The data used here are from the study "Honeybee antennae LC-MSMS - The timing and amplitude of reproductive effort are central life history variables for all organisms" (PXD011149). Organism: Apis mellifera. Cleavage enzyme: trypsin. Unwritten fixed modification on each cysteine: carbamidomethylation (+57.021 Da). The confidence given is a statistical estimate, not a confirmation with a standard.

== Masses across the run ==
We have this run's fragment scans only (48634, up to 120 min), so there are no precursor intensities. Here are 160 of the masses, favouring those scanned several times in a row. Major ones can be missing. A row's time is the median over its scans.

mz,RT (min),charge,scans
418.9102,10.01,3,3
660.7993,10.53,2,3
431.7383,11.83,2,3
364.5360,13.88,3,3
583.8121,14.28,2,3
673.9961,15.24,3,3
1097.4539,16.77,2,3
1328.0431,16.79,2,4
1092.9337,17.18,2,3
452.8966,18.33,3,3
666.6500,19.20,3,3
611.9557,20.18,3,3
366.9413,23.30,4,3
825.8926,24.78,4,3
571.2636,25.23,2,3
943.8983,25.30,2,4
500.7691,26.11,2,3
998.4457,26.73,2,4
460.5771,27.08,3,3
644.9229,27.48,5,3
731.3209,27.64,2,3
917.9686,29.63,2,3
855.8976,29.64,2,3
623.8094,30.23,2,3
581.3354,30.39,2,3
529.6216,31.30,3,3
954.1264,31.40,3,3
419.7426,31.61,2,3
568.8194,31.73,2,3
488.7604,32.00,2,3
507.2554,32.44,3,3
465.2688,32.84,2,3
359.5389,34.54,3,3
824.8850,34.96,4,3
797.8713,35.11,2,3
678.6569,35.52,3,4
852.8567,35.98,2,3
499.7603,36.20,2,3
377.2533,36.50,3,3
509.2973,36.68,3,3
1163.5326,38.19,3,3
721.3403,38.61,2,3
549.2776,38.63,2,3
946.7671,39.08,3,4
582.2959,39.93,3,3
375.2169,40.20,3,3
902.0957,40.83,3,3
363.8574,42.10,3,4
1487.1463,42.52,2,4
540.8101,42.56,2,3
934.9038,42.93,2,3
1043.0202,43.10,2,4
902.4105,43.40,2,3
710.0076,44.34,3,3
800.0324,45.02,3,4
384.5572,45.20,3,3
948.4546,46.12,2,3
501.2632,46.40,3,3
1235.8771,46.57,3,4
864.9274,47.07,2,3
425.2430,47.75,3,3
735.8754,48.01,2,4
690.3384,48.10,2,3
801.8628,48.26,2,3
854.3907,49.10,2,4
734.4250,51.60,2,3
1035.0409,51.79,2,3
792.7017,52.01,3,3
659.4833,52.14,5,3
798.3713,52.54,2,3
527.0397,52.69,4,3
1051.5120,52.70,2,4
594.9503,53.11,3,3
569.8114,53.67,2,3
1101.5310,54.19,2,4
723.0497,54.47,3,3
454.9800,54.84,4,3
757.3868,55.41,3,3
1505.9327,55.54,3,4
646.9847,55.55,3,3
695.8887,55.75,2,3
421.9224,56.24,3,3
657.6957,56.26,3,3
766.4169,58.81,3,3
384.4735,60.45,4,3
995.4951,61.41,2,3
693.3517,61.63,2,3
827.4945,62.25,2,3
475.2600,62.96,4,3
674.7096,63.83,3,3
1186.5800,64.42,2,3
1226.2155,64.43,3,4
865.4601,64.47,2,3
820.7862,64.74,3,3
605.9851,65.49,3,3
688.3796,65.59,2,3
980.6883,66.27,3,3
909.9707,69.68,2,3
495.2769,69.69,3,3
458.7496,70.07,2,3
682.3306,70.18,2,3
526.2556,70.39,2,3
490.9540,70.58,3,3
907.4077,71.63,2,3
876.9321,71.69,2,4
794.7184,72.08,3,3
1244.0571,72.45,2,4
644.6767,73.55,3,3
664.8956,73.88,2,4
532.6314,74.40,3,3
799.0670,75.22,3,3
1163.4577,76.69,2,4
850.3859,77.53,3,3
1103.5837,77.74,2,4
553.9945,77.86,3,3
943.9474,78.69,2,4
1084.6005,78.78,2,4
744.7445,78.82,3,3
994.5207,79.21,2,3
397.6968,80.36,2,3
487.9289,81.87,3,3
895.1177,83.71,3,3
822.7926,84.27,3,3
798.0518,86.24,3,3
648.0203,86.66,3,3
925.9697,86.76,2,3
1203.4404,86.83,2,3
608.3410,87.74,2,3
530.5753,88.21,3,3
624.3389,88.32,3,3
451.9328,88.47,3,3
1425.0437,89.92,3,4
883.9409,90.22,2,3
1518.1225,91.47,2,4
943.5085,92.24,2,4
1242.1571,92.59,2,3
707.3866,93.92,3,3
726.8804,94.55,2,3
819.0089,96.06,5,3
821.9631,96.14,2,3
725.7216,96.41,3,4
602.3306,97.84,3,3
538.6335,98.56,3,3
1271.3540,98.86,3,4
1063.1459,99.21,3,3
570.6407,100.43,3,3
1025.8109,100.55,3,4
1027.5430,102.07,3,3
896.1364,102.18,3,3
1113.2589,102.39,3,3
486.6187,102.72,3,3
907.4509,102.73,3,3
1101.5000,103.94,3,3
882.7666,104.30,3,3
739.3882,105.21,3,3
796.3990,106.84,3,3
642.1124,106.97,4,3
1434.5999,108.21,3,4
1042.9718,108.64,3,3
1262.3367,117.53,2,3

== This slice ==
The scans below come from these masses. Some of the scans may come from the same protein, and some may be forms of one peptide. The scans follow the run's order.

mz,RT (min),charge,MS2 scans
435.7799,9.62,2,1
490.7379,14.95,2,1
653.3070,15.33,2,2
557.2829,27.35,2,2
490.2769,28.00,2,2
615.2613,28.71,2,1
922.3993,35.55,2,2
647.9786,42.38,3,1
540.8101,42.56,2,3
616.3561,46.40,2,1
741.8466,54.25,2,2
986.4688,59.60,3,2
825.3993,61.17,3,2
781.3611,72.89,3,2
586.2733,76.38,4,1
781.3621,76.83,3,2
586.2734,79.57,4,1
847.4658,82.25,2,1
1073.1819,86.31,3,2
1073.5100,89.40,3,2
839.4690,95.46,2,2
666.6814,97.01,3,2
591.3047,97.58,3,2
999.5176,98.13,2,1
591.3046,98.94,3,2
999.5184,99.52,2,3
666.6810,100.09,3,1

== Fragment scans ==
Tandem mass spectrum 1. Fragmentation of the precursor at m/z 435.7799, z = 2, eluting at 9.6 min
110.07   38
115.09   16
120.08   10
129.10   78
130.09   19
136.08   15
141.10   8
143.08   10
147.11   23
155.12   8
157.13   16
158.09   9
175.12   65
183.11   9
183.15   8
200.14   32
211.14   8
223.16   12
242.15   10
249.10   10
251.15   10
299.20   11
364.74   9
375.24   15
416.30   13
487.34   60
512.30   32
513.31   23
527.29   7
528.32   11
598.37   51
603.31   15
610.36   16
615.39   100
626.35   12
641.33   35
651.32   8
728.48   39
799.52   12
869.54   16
Top candidate: AAIQALKR, probability 0.99
From: Charged multivesicular body protein 4b (411857, A0A7M7R8K2)
Peak annotations: 115.09 a2, 143.08 b2, 158.09 y1-NH3, 175.12 y1, 242.15 internal-IQ, 364.74 y6++, 416.30 y3, 487.34 y4, 598.37 y5-NH3, 615.39 y5, 728.48 y6, 799.52 y7

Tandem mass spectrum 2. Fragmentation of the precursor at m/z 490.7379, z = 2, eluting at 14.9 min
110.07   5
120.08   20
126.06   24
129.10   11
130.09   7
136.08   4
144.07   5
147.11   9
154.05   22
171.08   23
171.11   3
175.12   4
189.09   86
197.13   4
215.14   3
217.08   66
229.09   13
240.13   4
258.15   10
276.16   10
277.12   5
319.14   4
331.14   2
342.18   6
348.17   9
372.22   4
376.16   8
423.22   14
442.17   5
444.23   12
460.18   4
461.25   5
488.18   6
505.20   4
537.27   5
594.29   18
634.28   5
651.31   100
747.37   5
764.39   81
Top candidate: SELGGNFEK, probability 0.99
From: Annexin (LOC409533, A0A7M7TFN0)
Peak annotations: 120.08 imm(F), 129.10 y1-H2O, 130.09 y1-NH3, 147.11 y1, 171.11 internal-LG, 189.09 a2, 217.08 b2, 229.09 internal-GGN, 258.15 y2-H2O, 276.16 y2, 277.12 internal-FE, 319.14 internal-GNF, 342.18 internal-LGGN, 376.16 internal-GGNF, 423.22 y3, 537.27 y4, 594.29 y5, 634.28 y6-NH3, 651.31 y6, 747.37 y7-NH3, 764.39 y7

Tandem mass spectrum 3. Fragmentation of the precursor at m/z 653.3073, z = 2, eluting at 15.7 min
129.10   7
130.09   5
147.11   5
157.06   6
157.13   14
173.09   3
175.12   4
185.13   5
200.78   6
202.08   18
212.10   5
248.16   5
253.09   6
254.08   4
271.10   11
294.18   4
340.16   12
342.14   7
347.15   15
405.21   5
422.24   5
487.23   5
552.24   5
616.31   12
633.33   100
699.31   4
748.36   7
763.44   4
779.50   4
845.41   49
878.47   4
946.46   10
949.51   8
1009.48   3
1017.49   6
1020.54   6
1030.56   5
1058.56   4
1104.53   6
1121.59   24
Top candidate: NSSATPDPNQFK, probability 0.99
From: Sterol carrier protein 2 (408904, A0A7M7H2V0)
Peak annotations: 129.10 y1-H2O, 130.09 y1-NH3, 147.11 y1, 173.09 internal-AT, 202.08 b2, 212.10 internal-PN, 271.10 b3-H2O, 294.18 y2, 340.16 internal-PNQ, 342.14 b4-H2O, 347.15 internal-SSAT, 405.21 y3-NH3, 422.24 y3, 487.23 internal-PNQF, 552.24 internal-PDPNQ, 616.31 y5-NH3, 633.33 y5, 699.31 internal-PDPNQF, 748.36 y6, 845.41 y7, 946.46 y8, 1017.49 y9, 1104.53 y10
Likely co-fragmented peptide: AITAADRPYVTK [z=2] - 185.13 b2, 248.16 y2, 763.44 y6, 878.47 y7, 949.51 y8, 1020.54 y9, 1058.56 b10, 1121.59 y10

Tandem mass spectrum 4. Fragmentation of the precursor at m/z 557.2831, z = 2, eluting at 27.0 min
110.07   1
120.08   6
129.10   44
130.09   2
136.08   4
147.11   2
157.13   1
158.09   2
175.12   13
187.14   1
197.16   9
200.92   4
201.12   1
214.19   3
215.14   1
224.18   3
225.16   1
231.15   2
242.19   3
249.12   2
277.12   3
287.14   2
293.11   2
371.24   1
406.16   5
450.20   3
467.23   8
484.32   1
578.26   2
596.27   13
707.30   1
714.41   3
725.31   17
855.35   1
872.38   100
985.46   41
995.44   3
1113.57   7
Top candidate: KIFEEYER, probability 0.99
From: Annexin (LOC409533, A0A7M7TFN0)
Peak annotations: 120.08 imm(F), 136.08 imm(Y), 158.09 y1-NH3, 175.12 y1, 214.19 a2, 224.18 b2-H2O, 225.16 b2-NH3, 242.19 b2, 249.12 internal-FE-CO, 277.12 internal-FE, 287.14 y2-NH3, 293.11 internal-EY, 371.24 b3-H2O, 406.16 internal-FEE, 450.20 y3-NH3, 467.23 y3, 578.26 y4-H2O, 596.27 y4, 707.30 y5-H2O, 725.31 y5, 855.35 y6-NH3, 872.38 y6, 985.46 y7

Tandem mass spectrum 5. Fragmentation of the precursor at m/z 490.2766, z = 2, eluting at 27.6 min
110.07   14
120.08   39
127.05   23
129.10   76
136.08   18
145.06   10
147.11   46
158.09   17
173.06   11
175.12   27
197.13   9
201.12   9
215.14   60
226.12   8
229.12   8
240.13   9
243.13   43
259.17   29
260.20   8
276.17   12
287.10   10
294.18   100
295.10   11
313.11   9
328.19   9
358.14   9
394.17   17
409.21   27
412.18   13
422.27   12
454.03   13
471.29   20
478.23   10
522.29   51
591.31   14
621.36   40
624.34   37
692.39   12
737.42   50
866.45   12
Top candidate: LEISDKFK, probability 0.99
From: Annexin (LOC409533, A0A7M7TFN0)
Peak annotations: 120.08 imm(F), 129.10 y1-H2O, 147.11 y1, 201.12 internal-IS, 215.14 a2, 243.13 b2, 276.17 y2-H2O, 294.18 y2, 422.27 y3, 478.23 internal-SDKF, 624.34 y5, 737.42 y6
Likely co-fragmented peptide: GDNAVLDFK [z=2] - 173.06 b2, 287.10 b3, 358.14 b4, 409.21 y3, 522.29 y4, 621.36 y5

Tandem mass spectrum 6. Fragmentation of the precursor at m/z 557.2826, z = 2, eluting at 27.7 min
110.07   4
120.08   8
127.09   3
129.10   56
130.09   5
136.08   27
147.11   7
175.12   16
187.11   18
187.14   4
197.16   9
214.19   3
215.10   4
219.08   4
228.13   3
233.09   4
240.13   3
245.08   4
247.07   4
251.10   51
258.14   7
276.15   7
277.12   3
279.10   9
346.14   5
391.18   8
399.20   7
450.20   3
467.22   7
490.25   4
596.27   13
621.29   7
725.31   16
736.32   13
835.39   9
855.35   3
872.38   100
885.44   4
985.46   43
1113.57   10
Same precursor as scan 4. Shared peaks include scan 4's y1, y3, y4, y5, y6 and y7.
Top candidate: KIFEEYER, probability 0.99
From: Annexin (LOC409533, A0A7M7TFN0)
Peak annotations: 120.08 imm(F), 136.08 imm(Y), 175.12 y1, 214.19 a2, 277.12 internal-FE, 450.20 y3-NH3, 467.22 y3, 596.27 y4, 725.31 y5, 855.35 y6-NH3, 872.38 y6, 985.46 y7
Likely co-fragmented peptide: DYVDMVDEK [z=2] - 147.11 y1, 276.15 y2, 279.10 b2, 391.18 y3, 490.25 y4, 621.29 y5, 736.32 y6, 835.39 y7

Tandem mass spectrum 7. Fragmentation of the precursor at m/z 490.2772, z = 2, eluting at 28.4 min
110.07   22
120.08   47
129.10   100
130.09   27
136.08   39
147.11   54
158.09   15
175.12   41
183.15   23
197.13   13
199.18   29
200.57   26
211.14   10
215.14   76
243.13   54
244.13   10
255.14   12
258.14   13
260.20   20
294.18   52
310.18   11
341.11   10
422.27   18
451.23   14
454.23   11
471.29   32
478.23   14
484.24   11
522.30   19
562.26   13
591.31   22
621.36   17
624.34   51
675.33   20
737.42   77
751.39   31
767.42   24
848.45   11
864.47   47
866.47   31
Same precursor as scan 5. Shared peaks include scan 5's b2, y1, y2, y3, y5 and y6.
Top candidate: LEISDKFK, probability 0.99
From: Annexin (LOC409533, A0A7M7TFN0)
Peak annotations: 120.08 imm(F), 129.10 y1-H2O, 130.09 y1-NH3, 147.11 y1, 215.14 a2, 243.13 b2, 244.13 internal-DK, 294.18 y2, 422.27 y3, 478.23 internal-SDKF, 624.34 y5, 737.42 y6, 848.45 y7-H2O, 866.47 y7

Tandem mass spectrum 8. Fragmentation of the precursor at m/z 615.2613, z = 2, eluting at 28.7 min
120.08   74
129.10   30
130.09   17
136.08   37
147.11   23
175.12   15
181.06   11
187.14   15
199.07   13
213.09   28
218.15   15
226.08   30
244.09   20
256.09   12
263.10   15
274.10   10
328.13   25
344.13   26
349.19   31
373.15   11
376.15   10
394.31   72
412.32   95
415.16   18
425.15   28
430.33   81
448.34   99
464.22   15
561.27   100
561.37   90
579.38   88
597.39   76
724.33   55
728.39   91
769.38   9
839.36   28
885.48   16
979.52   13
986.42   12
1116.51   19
Top candidate: ENFDYPDMAK, probability 0.99
From: Sterol carrier protein 2 (408904, A0A7M7H2V0)
Peak annotations: 120.08 imm(F), 129.10 y1-H2O, 130.09 y1-NH3, 136.08 imm(Y), 147.11 y1, 218.15 y2, 226.08 b2-H2O, 244.09 b2, 344.13 internal-PDM, 349.19 y3, 373.15 b3-H2O, 376.15 internal-DYP, 415.16 internal-PDMA, 464.22 y4, 561.27 y5, 724.33 y6, 839.36 y7, 986.42 y8

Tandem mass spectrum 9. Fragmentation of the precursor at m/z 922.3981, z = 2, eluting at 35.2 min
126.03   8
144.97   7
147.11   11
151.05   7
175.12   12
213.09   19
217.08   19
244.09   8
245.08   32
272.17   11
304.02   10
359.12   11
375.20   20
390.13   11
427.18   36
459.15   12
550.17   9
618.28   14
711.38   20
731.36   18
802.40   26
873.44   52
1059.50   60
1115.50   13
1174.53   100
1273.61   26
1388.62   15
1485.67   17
Top candidate: DENPDVDGEAAIQDAER, probability 0.99
From: Annexin (LOC409533, A0A7M7TFN0)
Peak annotations: 175.12 y1, 213.09 internal-PD, 217.08 a2, 244.09 internal-EN, 245.08 b2, 359.12 b3, 375.20 y3, 427.18 internal-PDVD, 618.28 y5, 731.36 y6, 802.40 y7, 873.44 y8, 1059.50 y10, 1174.53 y11, 1273.61 y12, 1388.62 y13, 1485.67 y14

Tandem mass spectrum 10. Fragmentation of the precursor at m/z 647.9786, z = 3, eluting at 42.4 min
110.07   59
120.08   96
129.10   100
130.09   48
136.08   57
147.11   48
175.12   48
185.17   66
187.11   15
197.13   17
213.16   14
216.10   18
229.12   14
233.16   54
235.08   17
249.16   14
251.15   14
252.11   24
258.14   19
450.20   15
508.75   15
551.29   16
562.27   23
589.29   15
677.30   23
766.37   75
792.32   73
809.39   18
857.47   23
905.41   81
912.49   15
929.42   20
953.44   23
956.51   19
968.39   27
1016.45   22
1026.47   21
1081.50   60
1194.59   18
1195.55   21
Top candidate: NHLHSVNNPYSQFQEK, probability 0.90
From: Sterol carrier protein 2 (408904, A0A7M7H2V0)
Peak annotations: 110.07 imm(H), 120.08 imm(F), 129.10 y1-H2O, 130.09 y1-NH3, 136.08 imm(Y), 147.11 y1, 187.11 internal-SV, 216.10 internal-SQ, 235.08 b2-NH3, 251.15 internal-HL, 252.11 b2, 258.14 y2-H2O, 450.20 b8-NH3++, 551.29 y4, 562.27 y9-NH3++, 589.29 b5, 766.37 y6, 929.42 y7, 1026.47 y8

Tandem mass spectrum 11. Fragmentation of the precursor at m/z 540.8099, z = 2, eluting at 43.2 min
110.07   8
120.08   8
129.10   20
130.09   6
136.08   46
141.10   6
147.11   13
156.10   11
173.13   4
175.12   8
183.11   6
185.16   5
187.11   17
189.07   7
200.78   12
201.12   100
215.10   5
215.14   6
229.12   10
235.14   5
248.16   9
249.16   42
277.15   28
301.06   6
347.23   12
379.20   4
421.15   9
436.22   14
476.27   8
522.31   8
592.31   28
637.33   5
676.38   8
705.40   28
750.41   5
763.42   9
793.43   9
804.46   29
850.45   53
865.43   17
Top candidate: IYVIGVGMTK, probability 0.99
From: Sterol carrier protein 2 (408904, A0A7M7H2V0)
Peak annotations: 129.10 y1-H2O, 130.09 y1-NH3, 136.08 imm(Y), 147.11 y1, 248.16 y2, 249.16 a2, 277.15 b2, 379.20 y3, 436.22 y4, 592.31 y6, 705.40 y7, 804.46 y8

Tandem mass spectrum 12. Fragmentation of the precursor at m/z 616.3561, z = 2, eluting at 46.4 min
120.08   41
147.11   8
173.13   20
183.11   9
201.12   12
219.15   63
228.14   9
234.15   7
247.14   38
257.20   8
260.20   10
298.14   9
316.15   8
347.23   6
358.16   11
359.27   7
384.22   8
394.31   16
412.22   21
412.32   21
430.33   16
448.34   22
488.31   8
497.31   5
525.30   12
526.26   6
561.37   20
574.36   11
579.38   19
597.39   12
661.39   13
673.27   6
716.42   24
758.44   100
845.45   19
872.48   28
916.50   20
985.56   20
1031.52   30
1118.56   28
Top candidate: FVINPSGGLISK, probability 0.99
From: Sterol carrier protein 2 (408904, A0A7M7H2V0)
Peak annotations: 120.08 imm(F), 147.11 y1, 219.15 a2, 228.14 internal-IN, 234.15 y2, 247.14 b2, 347.23 y3, 412.22 internal-INPS, 525.30 internal-PSGGLI, 574.36 y6, 661.39 y7, 758.44 y8, 872.48 y9, 985.56 y10
Likely co-fragmented peptide: LSDAEVEEVLK [z=2] - 201.12 b2, 260.20 y2, 316.15 b3, 359.27 y3, 488.31 y4, 716.42 y6, 916.50 y8, 1031.52 y9, 1118.56 y10

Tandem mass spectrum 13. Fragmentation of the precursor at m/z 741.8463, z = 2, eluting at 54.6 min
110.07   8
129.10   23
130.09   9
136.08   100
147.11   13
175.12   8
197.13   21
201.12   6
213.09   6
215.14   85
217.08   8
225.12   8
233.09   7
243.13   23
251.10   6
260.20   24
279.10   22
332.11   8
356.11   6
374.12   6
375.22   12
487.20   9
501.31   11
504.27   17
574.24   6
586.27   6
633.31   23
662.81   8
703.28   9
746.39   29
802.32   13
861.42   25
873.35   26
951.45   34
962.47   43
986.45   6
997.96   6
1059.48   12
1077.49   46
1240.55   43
Top candidate: ELYDTDLEEDLK, probability 0.99
From: Annexin (LOC409533, A0A7M7TFN0)
Peak annotations: 129.10 y1-H2O, 130.09 y1-NH3, 136.08 imm(Y), 147.11 y1, 215.14 a2, 217.08 internal-DT, 225.12 b2-H2O, 243.13 b2, 251.10 internal-YD-CO, 260.20 y2, 279.10 internal-YD, 332.11 internal-DTD, 356.11 internal-EED-H2O, 374.12 internal-EED, 375.22 y3, 487.20 internal-DLEE, 504.27 y4, 633.31 y5, 746.39 y6, 861.42 y7, 962.47 y8, 1059.48 y9-H2O, 1077.49 y9, 1240.55 y10

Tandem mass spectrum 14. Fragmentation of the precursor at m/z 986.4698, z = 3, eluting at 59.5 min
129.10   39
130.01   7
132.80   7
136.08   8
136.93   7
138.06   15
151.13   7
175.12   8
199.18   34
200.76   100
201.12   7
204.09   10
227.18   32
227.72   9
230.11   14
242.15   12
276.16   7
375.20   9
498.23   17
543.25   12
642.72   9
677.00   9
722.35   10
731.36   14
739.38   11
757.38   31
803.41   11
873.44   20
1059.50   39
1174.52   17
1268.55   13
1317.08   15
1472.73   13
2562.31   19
Against scan 9, this peptide measures about 1113.61 Da heavier. The peaks in common include that scan's y1, y3, y6, y8, y10 and y11. Moved by the same mass: scan 9's b3 to 1472.73 (b13 here).
Top candidate: LLVSLSCANRDENPDVDGEAAIQDAER, probability 0.90
From: Annexin (LOC409533, A0A7M7TFN0)
Peak annotations: 175.12 y1, 199.18 a2, 227.18 b2, 375.20 y3, 731.36 y6, 873.44 y8, 1059.50 y10, 1174.52 y11, 1472.73 b13

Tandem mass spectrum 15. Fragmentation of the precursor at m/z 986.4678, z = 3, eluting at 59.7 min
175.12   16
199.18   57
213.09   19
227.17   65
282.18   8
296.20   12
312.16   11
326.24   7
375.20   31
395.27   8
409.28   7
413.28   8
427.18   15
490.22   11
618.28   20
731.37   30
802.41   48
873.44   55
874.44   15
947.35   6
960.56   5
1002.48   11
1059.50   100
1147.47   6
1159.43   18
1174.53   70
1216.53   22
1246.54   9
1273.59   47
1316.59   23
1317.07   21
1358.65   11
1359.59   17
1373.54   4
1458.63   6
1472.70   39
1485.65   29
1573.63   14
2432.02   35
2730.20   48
The same precursor as scan 14 and at about the same time. Shared peaks include scan 14's b2, b13, y1, y3, y6, y8, y10 and y11.
Top candidate: LLVSLSCANRDENPDVDGEAAIQDAER, probability 0.99
From: Annexin (LOC409533, A0A7M7TFN0)
Peak annotations: 175.12 y1, 199.18 a2, 213.09 internal-PD, 227.17 b2, 312.16 internal-PDV, 326.24 b3, 375.20 y3, 395.27 b4-H2O, 413.28 b4, 427.18 internal-PDVD, 490.22 y4, 618.28 y5, 731.37 y6, 802.41 y7, 873.44 y8, 1002.48 y9, 1059.50 y10, 1174.53 y11, 1216.53 y22++, 1273.59 y12, 1316.59 y24++, 1472.70 b13, 2432.02 y22

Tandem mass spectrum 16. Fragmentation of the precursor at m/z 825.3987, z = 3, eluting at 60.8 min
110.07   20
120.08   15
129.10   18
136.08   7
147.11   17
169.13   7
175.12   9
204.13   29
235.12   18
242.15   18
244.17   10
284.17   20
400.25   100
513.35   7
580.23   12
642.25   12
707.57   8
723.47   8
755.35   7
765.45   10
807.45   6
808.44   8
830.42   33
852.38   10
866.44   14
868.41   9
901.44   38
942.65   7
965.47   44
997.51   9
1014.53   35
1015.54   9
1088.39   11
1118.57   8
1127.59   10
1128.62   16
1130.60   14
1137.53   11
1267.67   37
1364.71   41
Top candidate: LQCCPTSDGSAAVILANADFVHK, probability 0.90
From: Sterol carrier protein 2 (408904, A0A7M7H2V0)
Peak annotations: 110.07 imm(H), 120.08 imm(F), 129.10 y1-H2O, 147.11 y1, 242.15 b2, 284.17 y2, 830.42 y7, 901.44 y8, 997.51 y9-NH3, 1014.53 y9

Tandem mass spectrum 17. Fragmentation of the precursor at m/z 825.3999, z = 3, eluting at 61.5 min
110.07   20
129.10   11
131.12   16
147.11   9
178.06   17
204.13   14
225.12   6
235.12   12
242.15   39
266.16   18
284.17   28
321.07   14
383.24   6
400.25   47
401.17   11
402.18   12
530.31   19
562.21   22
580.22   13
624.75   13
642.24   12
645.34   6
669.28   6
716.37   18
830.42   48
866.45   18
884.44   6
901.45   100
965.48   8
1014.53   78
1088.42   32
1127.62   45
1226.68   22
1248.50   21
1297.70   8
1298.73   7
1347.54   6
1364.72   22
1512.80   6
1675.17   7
The same precursor as scan 16. Recurring here: scan 16's b2, y1, y2, y7, y8 and y9.
Top candidate: LQCCPTSDGSAAVILANADFVHK, probability 0.99
From: Sterol carrier protein 2 (408904, A0A7M7H2V0)
Peak annotations: 110.07 imm(H), 129.10 y1-H2O, 147.11 y1, 225.12 b2-NH3, 242.15 b2, 266.16 y2-H2O, 284.17 y2, 321.07 internal-CC, 383.24 y3, 401.17 internal-PTSD, 402.18 b3, 530.31 y4, 562.21 b4, 642.24 b5-NH3, 645.34 y5, 716.37 y6, 830.42 y7, 884.44 y8-NH3, 901.45 y8, 1014.53 y9, 1088.42 b10-H2O, 1127.62 y10, 1226.68 y11, 1248.50 b12, 1512.80 y15

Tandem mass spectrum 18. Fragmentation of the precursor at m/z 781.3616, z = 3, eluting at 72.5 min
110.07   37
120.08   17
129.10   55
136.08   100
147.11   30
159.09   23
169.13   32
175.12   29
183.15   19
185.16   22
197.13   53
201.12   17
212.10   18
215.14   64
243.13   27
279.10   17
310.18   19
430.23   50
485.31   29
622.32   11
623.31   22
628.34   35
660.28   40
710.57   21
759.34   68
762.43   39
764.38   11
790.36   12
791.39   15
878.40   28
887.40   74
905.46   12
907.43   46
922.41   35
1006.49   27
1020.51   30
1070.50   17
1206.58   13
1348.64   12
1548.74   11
Top candidate: ELYDTDLEEDLKSDTSGHFK, probability 0.60 / another sequence or form, probability 0.40
From: Annexin (LOC409533, A0A7M7TFN0), if the peptide is right
Peak annotations: 110.07 imm(H), 120.08 imm(F), 129.10 y1-H2O, 136.08 imm(Y), 147.11 y1, 215.14 a2, 243.13 b2, 878.40 y8, 1006.49 y9

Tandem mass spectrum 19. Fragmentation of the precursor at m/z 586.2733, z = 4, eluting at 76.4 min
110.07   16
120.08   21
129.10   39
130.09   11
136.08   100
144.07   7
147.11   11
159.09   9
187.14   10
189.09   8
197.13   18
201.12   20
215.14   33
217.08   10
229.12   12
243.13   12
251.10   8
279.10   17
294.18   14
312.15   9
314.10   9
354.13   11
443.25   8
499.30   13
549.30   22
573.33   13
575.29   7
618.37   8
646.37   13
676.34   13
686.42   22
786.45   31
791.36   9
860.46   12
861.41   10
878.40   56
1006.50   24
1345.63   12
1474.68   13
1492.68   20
Compared with scan 13, this peptide measures about 859.39 Da heavier. Recurring here: that scan's b2 and y1. Moved by the same mass: that scan's y5 to 1492.68 (y13 here).
Top candidate: ELYDTDLEEDLKSDTSGHFK, probability 0.90
From: Annexin (LOC409533, A0A7M7TFN0)
Peak annotations: 110.07 imm(H), 120.08 imm(F), 129.10 y1-H2O, 130.09 y1-NH3, 136.08 imm(Y), 147.11 y1, 189.09 internal-TS, 201.12 internal-DL-CO, 215.14 a2, 217.08 internal-DT, 229.12 internal-DL, 243.13 b2, 251.10 internal-YD-CO, 279.10 internal-YD, 294.18 y2, 575.29 y5, 676.34 y6, 791.36 y7, 878.40 y8, 1006.50 y9, 1345.63 y12-H2O, 1474.68 y13-H2O, 1492.68 y13
Likely co-fragmented peptide: RTIQFVDWCPTGFK [z=3] - 499.30 b4, 549.30 y5, 646.37 b5, 860.46 b7

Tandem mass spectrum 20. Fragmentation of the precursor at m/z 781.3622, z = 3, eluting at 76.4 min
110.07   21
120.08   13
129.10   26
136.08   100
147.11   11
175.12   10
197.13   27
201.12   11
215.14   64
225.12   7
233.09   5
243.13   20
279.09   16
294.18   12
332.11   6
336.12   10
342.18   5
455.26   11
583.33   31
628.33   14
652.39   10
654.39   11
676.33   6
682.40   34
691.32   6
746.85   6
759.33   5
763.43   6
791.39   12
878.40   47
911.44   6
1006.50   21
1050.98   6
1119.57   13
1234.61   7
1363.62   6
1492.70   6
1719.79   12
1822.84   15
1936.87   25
Same neutral mass as scan 19, in a different charge state and at about the same time. Recurring here: that scan's b2, y1, y2, y6, y8, y9 and y13.
Top candidate: ELYDTDLEEDLKSDTSGHFK, probability 0.99
From: Annexin (LOC409533, A0A7M7TFN0)
Peak annotations: 110.07 imm(H), 120.08 imm(F), 129.10 y1-H2O, 136.08 imm(Y), 147.11 y1, 215.14 a2, 225.12 b2-H2O, 243.13 b2, 294.18 y2, 332.11 internal-DTD, 676.33 y6, 746.85 y13++, 878.40 y8, 911.44 y16++, 1006.50 y9, 1119.57 y10, 1234.61 y11, 1492.70 y13, 1936.87 y17

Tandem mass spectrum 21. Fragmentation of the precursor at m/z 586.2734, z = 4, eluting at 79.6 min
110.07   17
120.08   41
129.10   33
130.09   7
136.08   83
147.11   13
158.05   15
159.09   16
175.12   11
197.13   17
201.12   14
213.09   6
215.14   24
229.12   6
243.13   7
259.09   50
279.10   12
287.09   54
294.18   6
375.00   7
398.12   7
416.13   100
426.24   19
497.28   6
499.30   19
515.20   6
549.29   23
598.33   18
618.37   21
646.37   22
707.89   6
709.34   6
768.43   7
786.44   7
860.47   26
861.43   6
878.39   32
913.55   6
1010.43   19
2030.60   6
Same neutral mass as scan 20, at another charge, but 3 min later. Recurring here: that scan's b2, y1, y2 and y8.
Top candidate: ELYDTDLEEDLKSDTSGHFK, probability 0.60 / another sequence or form, probability 0.40
From: Annexin (LOC409533, A0A7M7TFN0), if the peptide is right
Peak annotations: 110.07 imm(H), 120.08 imm(F), 129.10 y1-H2O, 130.09 y1-NH3, 136.08 imm(Y), 147.11 y1, 215.14 a2, 243.13 b2, 294.18 y2, 878.39 y8

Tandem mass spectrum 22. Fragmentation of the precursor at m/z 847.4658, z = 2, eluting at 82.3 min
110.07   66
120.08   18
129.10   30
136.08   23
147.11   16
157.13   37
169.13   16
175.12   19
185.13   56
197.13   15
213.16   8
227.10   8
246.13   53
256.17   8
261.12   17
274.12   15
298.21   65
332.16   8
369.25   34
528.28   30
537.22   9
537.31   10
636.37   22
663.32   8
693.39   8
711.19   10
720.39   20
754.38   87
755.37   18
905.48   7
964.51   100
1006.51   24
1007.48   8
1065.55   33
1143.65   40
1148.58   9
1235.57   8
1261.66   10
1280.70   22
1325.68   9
Top candidate: AILALM(+15.99)TPLPEFYAK, probability 0.99
From: Annexin (LOC409533, A0A7M7TFN0)
Peak annotations: 120.08 imm(F), 129.10 y1-H2O, 136.08 imm(Y), 147.11 y1, 157.13 a2, 185.13 b2, 227.10 internal-PE, 261.12 internal-LM(+15.99), 298.21 b3, 332.16 internal-ALM(+15.99), 369.25 b4, 528.28 y4, 754.38 y6, 964.51 y8, 1325.68 y11

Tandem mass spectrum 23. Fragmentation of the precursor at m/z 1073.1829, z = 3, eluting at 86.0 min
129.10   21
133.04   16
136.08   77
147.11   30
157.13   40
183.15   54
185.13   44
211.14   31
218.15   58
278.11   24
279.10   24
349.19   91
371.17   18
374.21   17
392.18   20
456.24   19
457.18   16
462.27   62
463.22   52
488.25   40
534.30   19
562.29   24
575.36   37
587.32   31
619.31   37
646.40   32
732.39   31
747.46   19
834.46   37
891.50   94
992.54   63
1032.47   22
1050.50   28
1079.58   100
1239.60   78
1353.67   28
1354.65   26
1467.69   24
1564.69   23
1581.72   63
Top candidate: ALYDVGLTGCPIYNVNNNCSTGSTALLMAK, probability 0.99
From: Sterol carrier protein 2 (408904, A0A7M7H2V0)
Peak annotations: 129.10 y1-H2O, 133.04 imm(C(cam)), 136.08 imm(Y), 147.11 y1, 157.13 a2, 183.15 internal-PI-CO, 185.13 b2, 211.14 internal-PI, 218.15 y2, 278.11 internal-YN, 279.10 internal-YD, 349.19 y3, 371.17 internal-CPI, 374.21 internal-PIY, 392.18 internal-LYD, 462.27 y4, 463.22 b4, 488.25 internal-PIYN, 534.30 a5, 562.29 b5, 575.36 y5, 587.32 internal-PIYNV, 619.31 b6, 646.40 y6, 732.39 b7, 834.46 y8, 891.50 y9, 992.54 y10, 1032.47 b10-H2O, 1050.50 b10, 1079.58 y11, 1239.60 y12, 1353.67 y13, 1467.69 y14, 1581.72 y15

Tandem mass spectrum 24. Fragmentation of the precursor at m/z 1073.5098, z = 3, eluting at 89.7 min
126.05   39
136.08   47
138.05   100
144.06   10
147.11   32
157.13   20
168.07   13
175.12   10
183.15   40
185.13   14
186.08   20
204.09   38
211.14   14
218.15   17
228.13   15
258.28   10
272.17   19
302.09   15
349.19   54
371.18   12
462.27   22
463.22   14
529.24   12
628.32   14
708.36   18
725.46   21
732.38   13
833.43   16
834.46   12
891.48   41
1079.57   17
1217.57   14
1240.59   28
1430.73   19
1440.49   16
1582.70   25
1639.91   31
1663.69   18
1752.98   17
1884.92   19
Top candidate: ALYDVGLTGCPIYNVNN(+0.98)NCSTGSTALLMAK, probability 0.30 / ALYDVGLTGCPIYNVN(+0.98)NNCSTGSTALLMAK, probability 0.30 / ALYDVGLTGCPIYNVNNN(+0.98)CSTGSTALLMAK, probability 0.25 / another sequence or form, probability 0.15
From: Sterol carrier protein 2 (408904, A0A7M7H2V0)
Peak annotations (top candidate): 136.08 imm(Y), 147.11 y1, 157.13 a2, 185.13 b2, 218.15 y2, 349.19 y3, 462.27 y4, 463.22 b4, 732.38 b7, 833.43 b8, 834.46 y8, 891.48 y9, 1079.57 y11, 1582.70 y15

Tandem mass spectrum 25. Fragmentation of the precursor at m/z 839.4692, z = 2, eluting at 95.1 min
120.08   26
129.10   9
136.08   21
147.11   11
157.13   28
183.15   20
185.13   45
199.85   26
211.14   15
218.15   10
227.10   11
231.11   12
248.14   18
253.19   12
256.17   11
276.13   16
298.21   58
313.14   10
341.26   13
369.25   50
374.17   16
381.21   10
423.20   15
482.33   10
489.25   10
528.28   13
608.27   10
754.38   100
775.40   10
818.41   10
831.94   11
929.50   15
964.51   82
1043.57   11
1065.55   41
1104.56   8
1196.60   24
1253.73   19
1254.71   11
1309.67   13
Compared with scan 22, this peptide measures about 15.99 Da lighter. Recurring here: scan 22's b2, b3, b4, y1, y4, y6 and y8.
Top candidate: AILALMTPLPEFYAK, probability 0.99
From: Annexin (LOC409533, A0A7M7TFN0)
Peak annotations: 120.08 imm(F), 129.10 y1-H2O, 136.08 imm(Y), 147.11 y1, 157.13 a2, 183.15 internal-PL-CO, 185.13 b2, 211.14 internal-PL, 218.15 y2, 227.10 internal-PE, 298.21 b3, 341.26 a4, 369.25 b4, 374.17 internal-PEF, 381.21 y3, 482.33 b5, 528.28 y4, 608.27 internal-PEFYA, 754.38 y6, 964.51 y8, 1065.55 y9, 1196.60 y10

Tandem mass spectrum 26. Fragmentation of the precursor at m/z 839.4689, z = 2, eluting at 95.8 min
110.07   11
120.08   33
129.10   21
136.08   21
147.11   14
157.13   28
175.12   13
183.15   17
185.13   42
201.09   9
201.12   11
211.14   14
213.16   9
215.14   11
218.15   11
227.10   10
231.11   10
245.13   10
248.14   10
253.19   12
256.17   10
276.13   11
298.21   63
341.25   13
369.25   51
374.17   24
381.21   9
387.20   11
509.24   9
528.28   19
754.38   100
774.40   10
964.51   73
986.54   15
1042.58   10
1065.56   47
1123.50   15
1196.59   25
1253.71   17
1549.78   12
The same precursor as scan 25. The peaks in common include that scan's b4, y1, y2, y3, y4, y6, y8 and y9.
Top candidate: AILALMTPLPEFYAK, probability 0.99
From: Annexin (LOC409533, A0A7M7TFN0)
Peak annotations: 120.08 imm(F), 129.10 y1-H2O, 136.08 imm(Y), 147.11 y1, 157.13 a2, 183.15 internal-PL-CO, 185.13 b2, 201.12 y2-NH3, 211.14 internal-PL, 218.15 y2, 227.10 internal-PE, 298.21 b3, 341.25 a4, 369.25 b4, 374.17 internal-PEF, 381.21 y3, 528.28 y4, 754.38 y6, 964.51 y8, 1065.56 y9

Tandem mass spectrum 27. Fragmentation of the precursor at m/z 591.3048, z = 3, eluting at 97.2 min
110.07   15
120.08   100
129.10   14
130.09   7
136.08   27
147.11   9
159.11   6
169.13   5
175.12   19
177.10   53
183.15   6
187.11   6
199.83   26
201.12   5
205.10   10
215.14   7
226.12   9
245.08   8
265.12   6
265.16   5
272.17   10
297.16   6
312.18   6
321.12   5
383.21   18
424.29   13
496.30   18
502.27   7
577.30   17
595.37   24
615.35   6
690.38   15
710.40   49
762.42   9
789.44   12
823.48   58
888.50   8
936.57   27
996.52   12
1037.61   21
Top candidate: GFGTDEQTIIDVLAHR, probability 0.99
From: Annexin (LOC409533, A0A7M7TFN0)
Peak annotations: 110.07 imm(H), 120.08 imm(F), 175.12 y1, 177.10 a2, 205.10 b2, 215.14 internal-TI, 245.08 internal-DE, 312.18 y2, 383.21 y3, 496.30 y4, 595.37 y5, 710.40 y6, 823.48 y7, 936.57 y8, 1037.61 y9

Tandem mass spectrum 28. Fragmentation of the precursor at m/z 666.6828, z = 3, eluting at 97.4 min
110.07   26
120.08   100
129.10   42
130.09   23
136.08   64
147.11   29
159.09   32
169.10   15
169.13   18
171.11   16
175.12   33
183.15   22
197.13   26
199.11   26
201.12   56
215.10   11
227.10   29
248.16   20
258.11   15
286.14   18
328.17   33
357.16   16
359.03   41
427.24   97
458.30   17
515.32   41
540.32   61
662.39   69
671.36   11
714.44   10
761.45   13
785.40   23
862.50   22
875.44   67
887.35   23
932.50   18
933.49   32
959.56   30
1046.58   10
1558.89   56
Top candidate: YSLEQIMSSPTVFGPLTK, probability 0.99
From: Sterol carrier protein 2 (408904, A0A7M7H2V0)
Peak annotations: 120.08 imm(F), 129.10 y1-H2O, 130.09 y1-NH3, 136.08 imm(Y), 147.11 y1, 248.16 y2, 286.14 internal-SPT, 458.30 y4, 515.32 y5, 662.39 y6, 761.45 y7, 862.50 y8, 959.56 y9, 1046.58 y10

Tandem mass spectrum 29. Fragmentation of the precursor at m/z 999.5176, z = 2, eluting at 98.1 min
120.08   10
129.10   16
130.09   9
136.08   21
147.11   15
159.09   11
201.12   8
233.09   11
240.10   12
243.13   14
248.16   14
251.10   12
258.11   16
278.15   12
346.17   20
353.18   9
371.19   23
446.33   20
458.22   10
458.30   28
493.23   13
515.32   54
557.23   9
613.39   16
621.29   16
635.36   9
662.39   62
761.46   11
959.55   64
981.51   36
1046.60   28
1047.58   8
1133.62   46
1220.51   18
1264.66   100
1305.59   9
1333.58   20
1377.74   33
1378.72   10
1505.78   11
The same neutral mass as scan 28, at another charge. Recurring here: that scan's y1, y2, y4, y5, y6, y7, y9 and y10.
Top candidate: YSLEQIMSSPTVFGPLTK, probability 0.99
From: Sterol carrier protein 2 (408904, A0A7M7H2V0)
Peak annotations: 120.08 imm(F), 129.10 y1-H2O, 130.09 y1-NH3, 136.08 imm(Y), 147.11 y1, 201.12 internal-SL, 233.09 b2-H2O, 240.10 internal-EQ-H2O, 243.13 internal-LE, 248.16 y2, 251.10 b2, 258.11 internal-EQ, 346.17 b3-H2O, 353.18 internal-LEQ-H2O, 371.19 internal-LEQ, 458.22 internal-SLEQ, 458.30 y4, 493.23 b4, 515.32 y5, 621.29 b5, 662.39 y6, 761.46 y7, 959.55 y9, 1046.60 y10, 1133.62 y11, 1264.66 y12, 1377.74 y13

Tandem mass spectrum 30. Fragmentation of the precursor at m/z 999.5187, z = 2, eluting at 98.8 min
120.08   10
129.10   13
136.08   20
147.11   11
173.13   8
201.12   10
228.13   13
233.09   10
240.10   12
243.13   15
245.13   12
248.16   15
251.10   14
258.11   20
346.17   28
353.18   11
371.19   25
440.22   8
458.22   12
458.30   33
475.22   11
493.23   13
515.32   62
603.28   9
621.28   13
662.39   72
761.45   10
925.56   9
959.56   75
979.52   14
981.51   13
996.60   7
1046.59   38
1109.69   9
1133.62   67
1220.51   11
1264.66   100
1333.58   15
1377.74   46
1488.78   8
The same precursor as scan 29. Recurring here: scan 29's y5, y6, y7, y9, y10, y11, y12 and y13.
Top candidate: YSLEQIMSSPTVFGPLTK, probability 0.99
From: Sterol carrier protein 2 (408904, A0A7M7H2V0)
Peak annotations: 120.08 imm(F), 129.10 y1-H2O, 136.08 imm(Y), 147.11 y1, 173.13 internal-SL-CO, 201.12 internal-SL, 233.09 b2-H2O, 240.10 internal-EQ-H2O, 243.13 internal-LE, 248.16 y2, 251.10 b2, 258.11 internal-EQ, 346.17 b3-H2O, 353.18 internal-LEQ-H2O, 371.19 internal-LEQ, 458.22 internal-SLEQ, 458.30 y4, 475.22 b4-H2O, 493.23 b4, 515.32 y5, 603.28 b5-H2O, 621.28 b5, 662.39 y6, 761.45 y7, 959.56 y9, 1046.59 y10, 1133.62 y11, 1264.66 y12, 1377.74 y13, 1488.78 y14-NH3

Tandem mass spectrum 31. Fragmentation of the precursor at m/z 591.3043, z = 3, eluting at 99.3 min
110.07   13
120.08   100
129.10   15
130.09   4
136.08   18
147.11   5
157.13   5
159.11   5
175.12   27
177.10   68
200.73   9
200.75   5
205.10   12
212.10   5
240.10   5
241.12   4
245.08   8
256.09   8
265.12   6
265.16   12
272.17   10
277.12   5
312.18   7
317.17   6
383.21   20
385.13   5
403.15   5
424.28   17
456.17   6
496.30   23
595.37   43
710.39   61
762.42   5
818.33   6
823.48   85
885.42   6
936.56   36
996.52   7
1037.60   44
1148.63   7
The same precursor as scan 27, but 2 min later. Recurring here: scan 27's y2, y3, y4, y5, y6, y7, y8 and y9.
Top candidate: GFGTDEQTIIDVLAHR, probability 0.99
From: Annexin (LOC409533, A0A7M7TFN0)
Peak annotations: 110.07 imm(H), 120.08 imm(F), 175.12 y1, 177.10 a2, 205.10 b2, 245.08 internal-DE, 312.18 y2, 383.21 y3, 403.15 internal-GTDE, 496.30 y4, 595.37 y5, 710.39 y6, 818.33 b8-H2O, 823.48 y7, 936.56 y8, 1037.60 y9

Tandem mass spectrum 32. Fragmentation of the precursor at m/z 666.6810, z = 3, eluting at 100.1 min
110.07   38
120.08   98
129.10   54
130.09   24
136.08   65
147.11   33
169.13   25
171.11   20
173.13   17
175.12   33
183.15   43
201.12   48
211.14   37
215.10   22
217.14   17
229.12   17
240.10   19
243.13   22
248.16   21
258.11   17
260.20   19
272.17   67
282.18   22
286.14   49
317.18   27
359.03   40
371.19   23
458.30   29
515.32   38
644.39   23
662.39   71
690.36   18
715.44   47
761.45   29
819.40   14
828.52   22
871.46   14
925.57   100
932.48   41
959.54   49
The same neutral mass as scan 29, at another charge, but 2 min later. The peaks in common include scan 29's y1, y2, y4, y5 and y6.
Top candidate: YSLEQIMSSPTVFGPLTK, probability 0.90
From: Sterol carrier protein 2 (408904, A0A7M7H2V0)
Peak annotations: 120.08 imm(F), 129.10 y1-H2O, 130.09 y1-NH3, 136.08 imm(Y), 147.11 y1, 248.16 y2, 286.14 internal-SPT, 371.19 internal-LEQ, 458.30 y4, 515.32 y5, 662.39 y6

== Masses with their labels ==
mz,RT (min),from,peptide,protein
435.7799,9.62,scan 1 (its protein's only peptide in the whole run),AAIQALKR,Charged multivesicular body protein 4b (A0A7M7R8K2) (rests on one peptide)
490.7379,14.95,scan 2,SELGGNFEK,Annexin (A0A7M7TFN0)
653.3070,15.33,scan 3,NSSATPDPNQFK,Sterol carrier protein 2 (A0A7M7H2V0)
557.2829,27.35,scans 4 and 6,KIFEEYER,Annexin (A0A7M7TFN0)
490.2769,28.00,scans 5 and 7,LEISDKFK,Annexin (A0A7M7TFN0)
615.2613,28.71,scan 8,ENFDYPDMAK,Sterol carrier protein 2 (A0A7M7H2V0)
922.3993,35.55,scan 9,DENPDVDGEAAIQDAER,Annexin (A0A7M7TFN0)
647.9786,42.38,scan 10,NHLHSVNNPYSQFQEK,Sterol carrier protein 2 (A0A7M7H2V0)
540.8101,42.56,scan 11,IYVIGVGMTK,Sterol carrier protein 2 (A0A7M7H2V0)
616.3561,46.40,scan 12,FVINPSGGLISK,Sterol carrier protein 2 (A0A7M7H2V0)
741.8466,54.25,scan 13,ELYDTDLEEDLK,Annexin (A0A7M7TFN0)
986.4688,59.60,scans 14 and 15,LLVSLSCANRDENPDVDGEAAIQDAER,Annexin (A0A7M7TFN0)
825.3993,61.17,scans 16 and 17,LQCCPTSDGSAAVILANADFVHK,Sterol carrier protein 2 (A0A7M7H2V0)
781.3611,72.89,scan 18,ELYDTDLEEDLKSDTSGHFK (uncertain),"Annexin (A0A7M7TFN0), if the peptide is right"
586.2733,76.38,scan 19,ELYDTDLEEDLKSDTSGHFK,Annexin (A0A7M7TFN0)
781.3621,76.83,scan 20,ELYDTDLEEDLKSDTSGHFK,Annexin (A0A7M7TFN0)
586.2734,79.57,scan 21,ELYDTDLEEDLKSDTSGHFK (uncertain),"Annexin (A0A7M7TFN0), if the peptide is right"
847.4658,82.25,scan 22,AILALM(+15.99)TPLPEFYAK,Annexin (A0A7M7TFN0)
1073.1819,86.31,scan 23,ALYDVGLTGCPIYNVNNNCSTGSTALLMAK,Sterol carrier protein 2 (A0A7M7H2V0)
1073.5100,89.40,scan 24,ALYDVGLTGCPIYNVNN(+0.98)NCSTGSTALLMAK (uncertain),Sterol carrier protein 2 (A0A7M7H2V0)
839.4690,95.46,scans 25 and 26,AILALMTPLPEFYAK,Annexin (A0A7M7TFN0)
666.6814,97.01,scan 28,YSLEQIMSSPTVFGPLTK,Sterol carrier protein 2 (A0A7M7H2V0)
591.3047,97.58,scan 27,GFGTDEQTIIDVLAHR,Annexin (A0A7M7TFN0)
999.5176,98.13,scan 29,YSLEQIMSSPTVFGPLTK,Sterol carrier protein 2 (A0A7M7H2V0)
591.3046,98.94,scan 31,GFGTDEQTIIDVLAHR,Annexin (A0A7M7TFN0)
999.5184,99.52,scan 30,YSLEQIMSSPTVFGPLTK,Sterol carrier protein 2 (A0A7M7H2V0)
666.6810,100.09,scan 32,YSLEQIMSSPTVFGPLTK,Sterol carrier protein 2 (A0A7M7H2V0)

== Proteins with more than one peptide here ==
- Scans 2, 4, 5, 6, 7, 9, 13, 14, 15, 19, 20, 22, 25, 26, 27 and 31: 9 peptides of Annexin (LOC409533, A0A7M7TFN0). These scans cover residues 36-51, 57-64, 77-100, 137-156, 158-184 and 214-221 of its 323 residues. Scans 18 and 21 may belong here too.
- Scans 3, 8, 10, 11, 12, 16, 17, 23, 24, 28, 29, 30 and 32: 8 peptides of Sterol carrier protein 2 (408904, A0A7M7H2V0). These scans cover residues 7-16, 24-33, 68-97, 180-236, 334-345 and 409-420 of its 539 residues.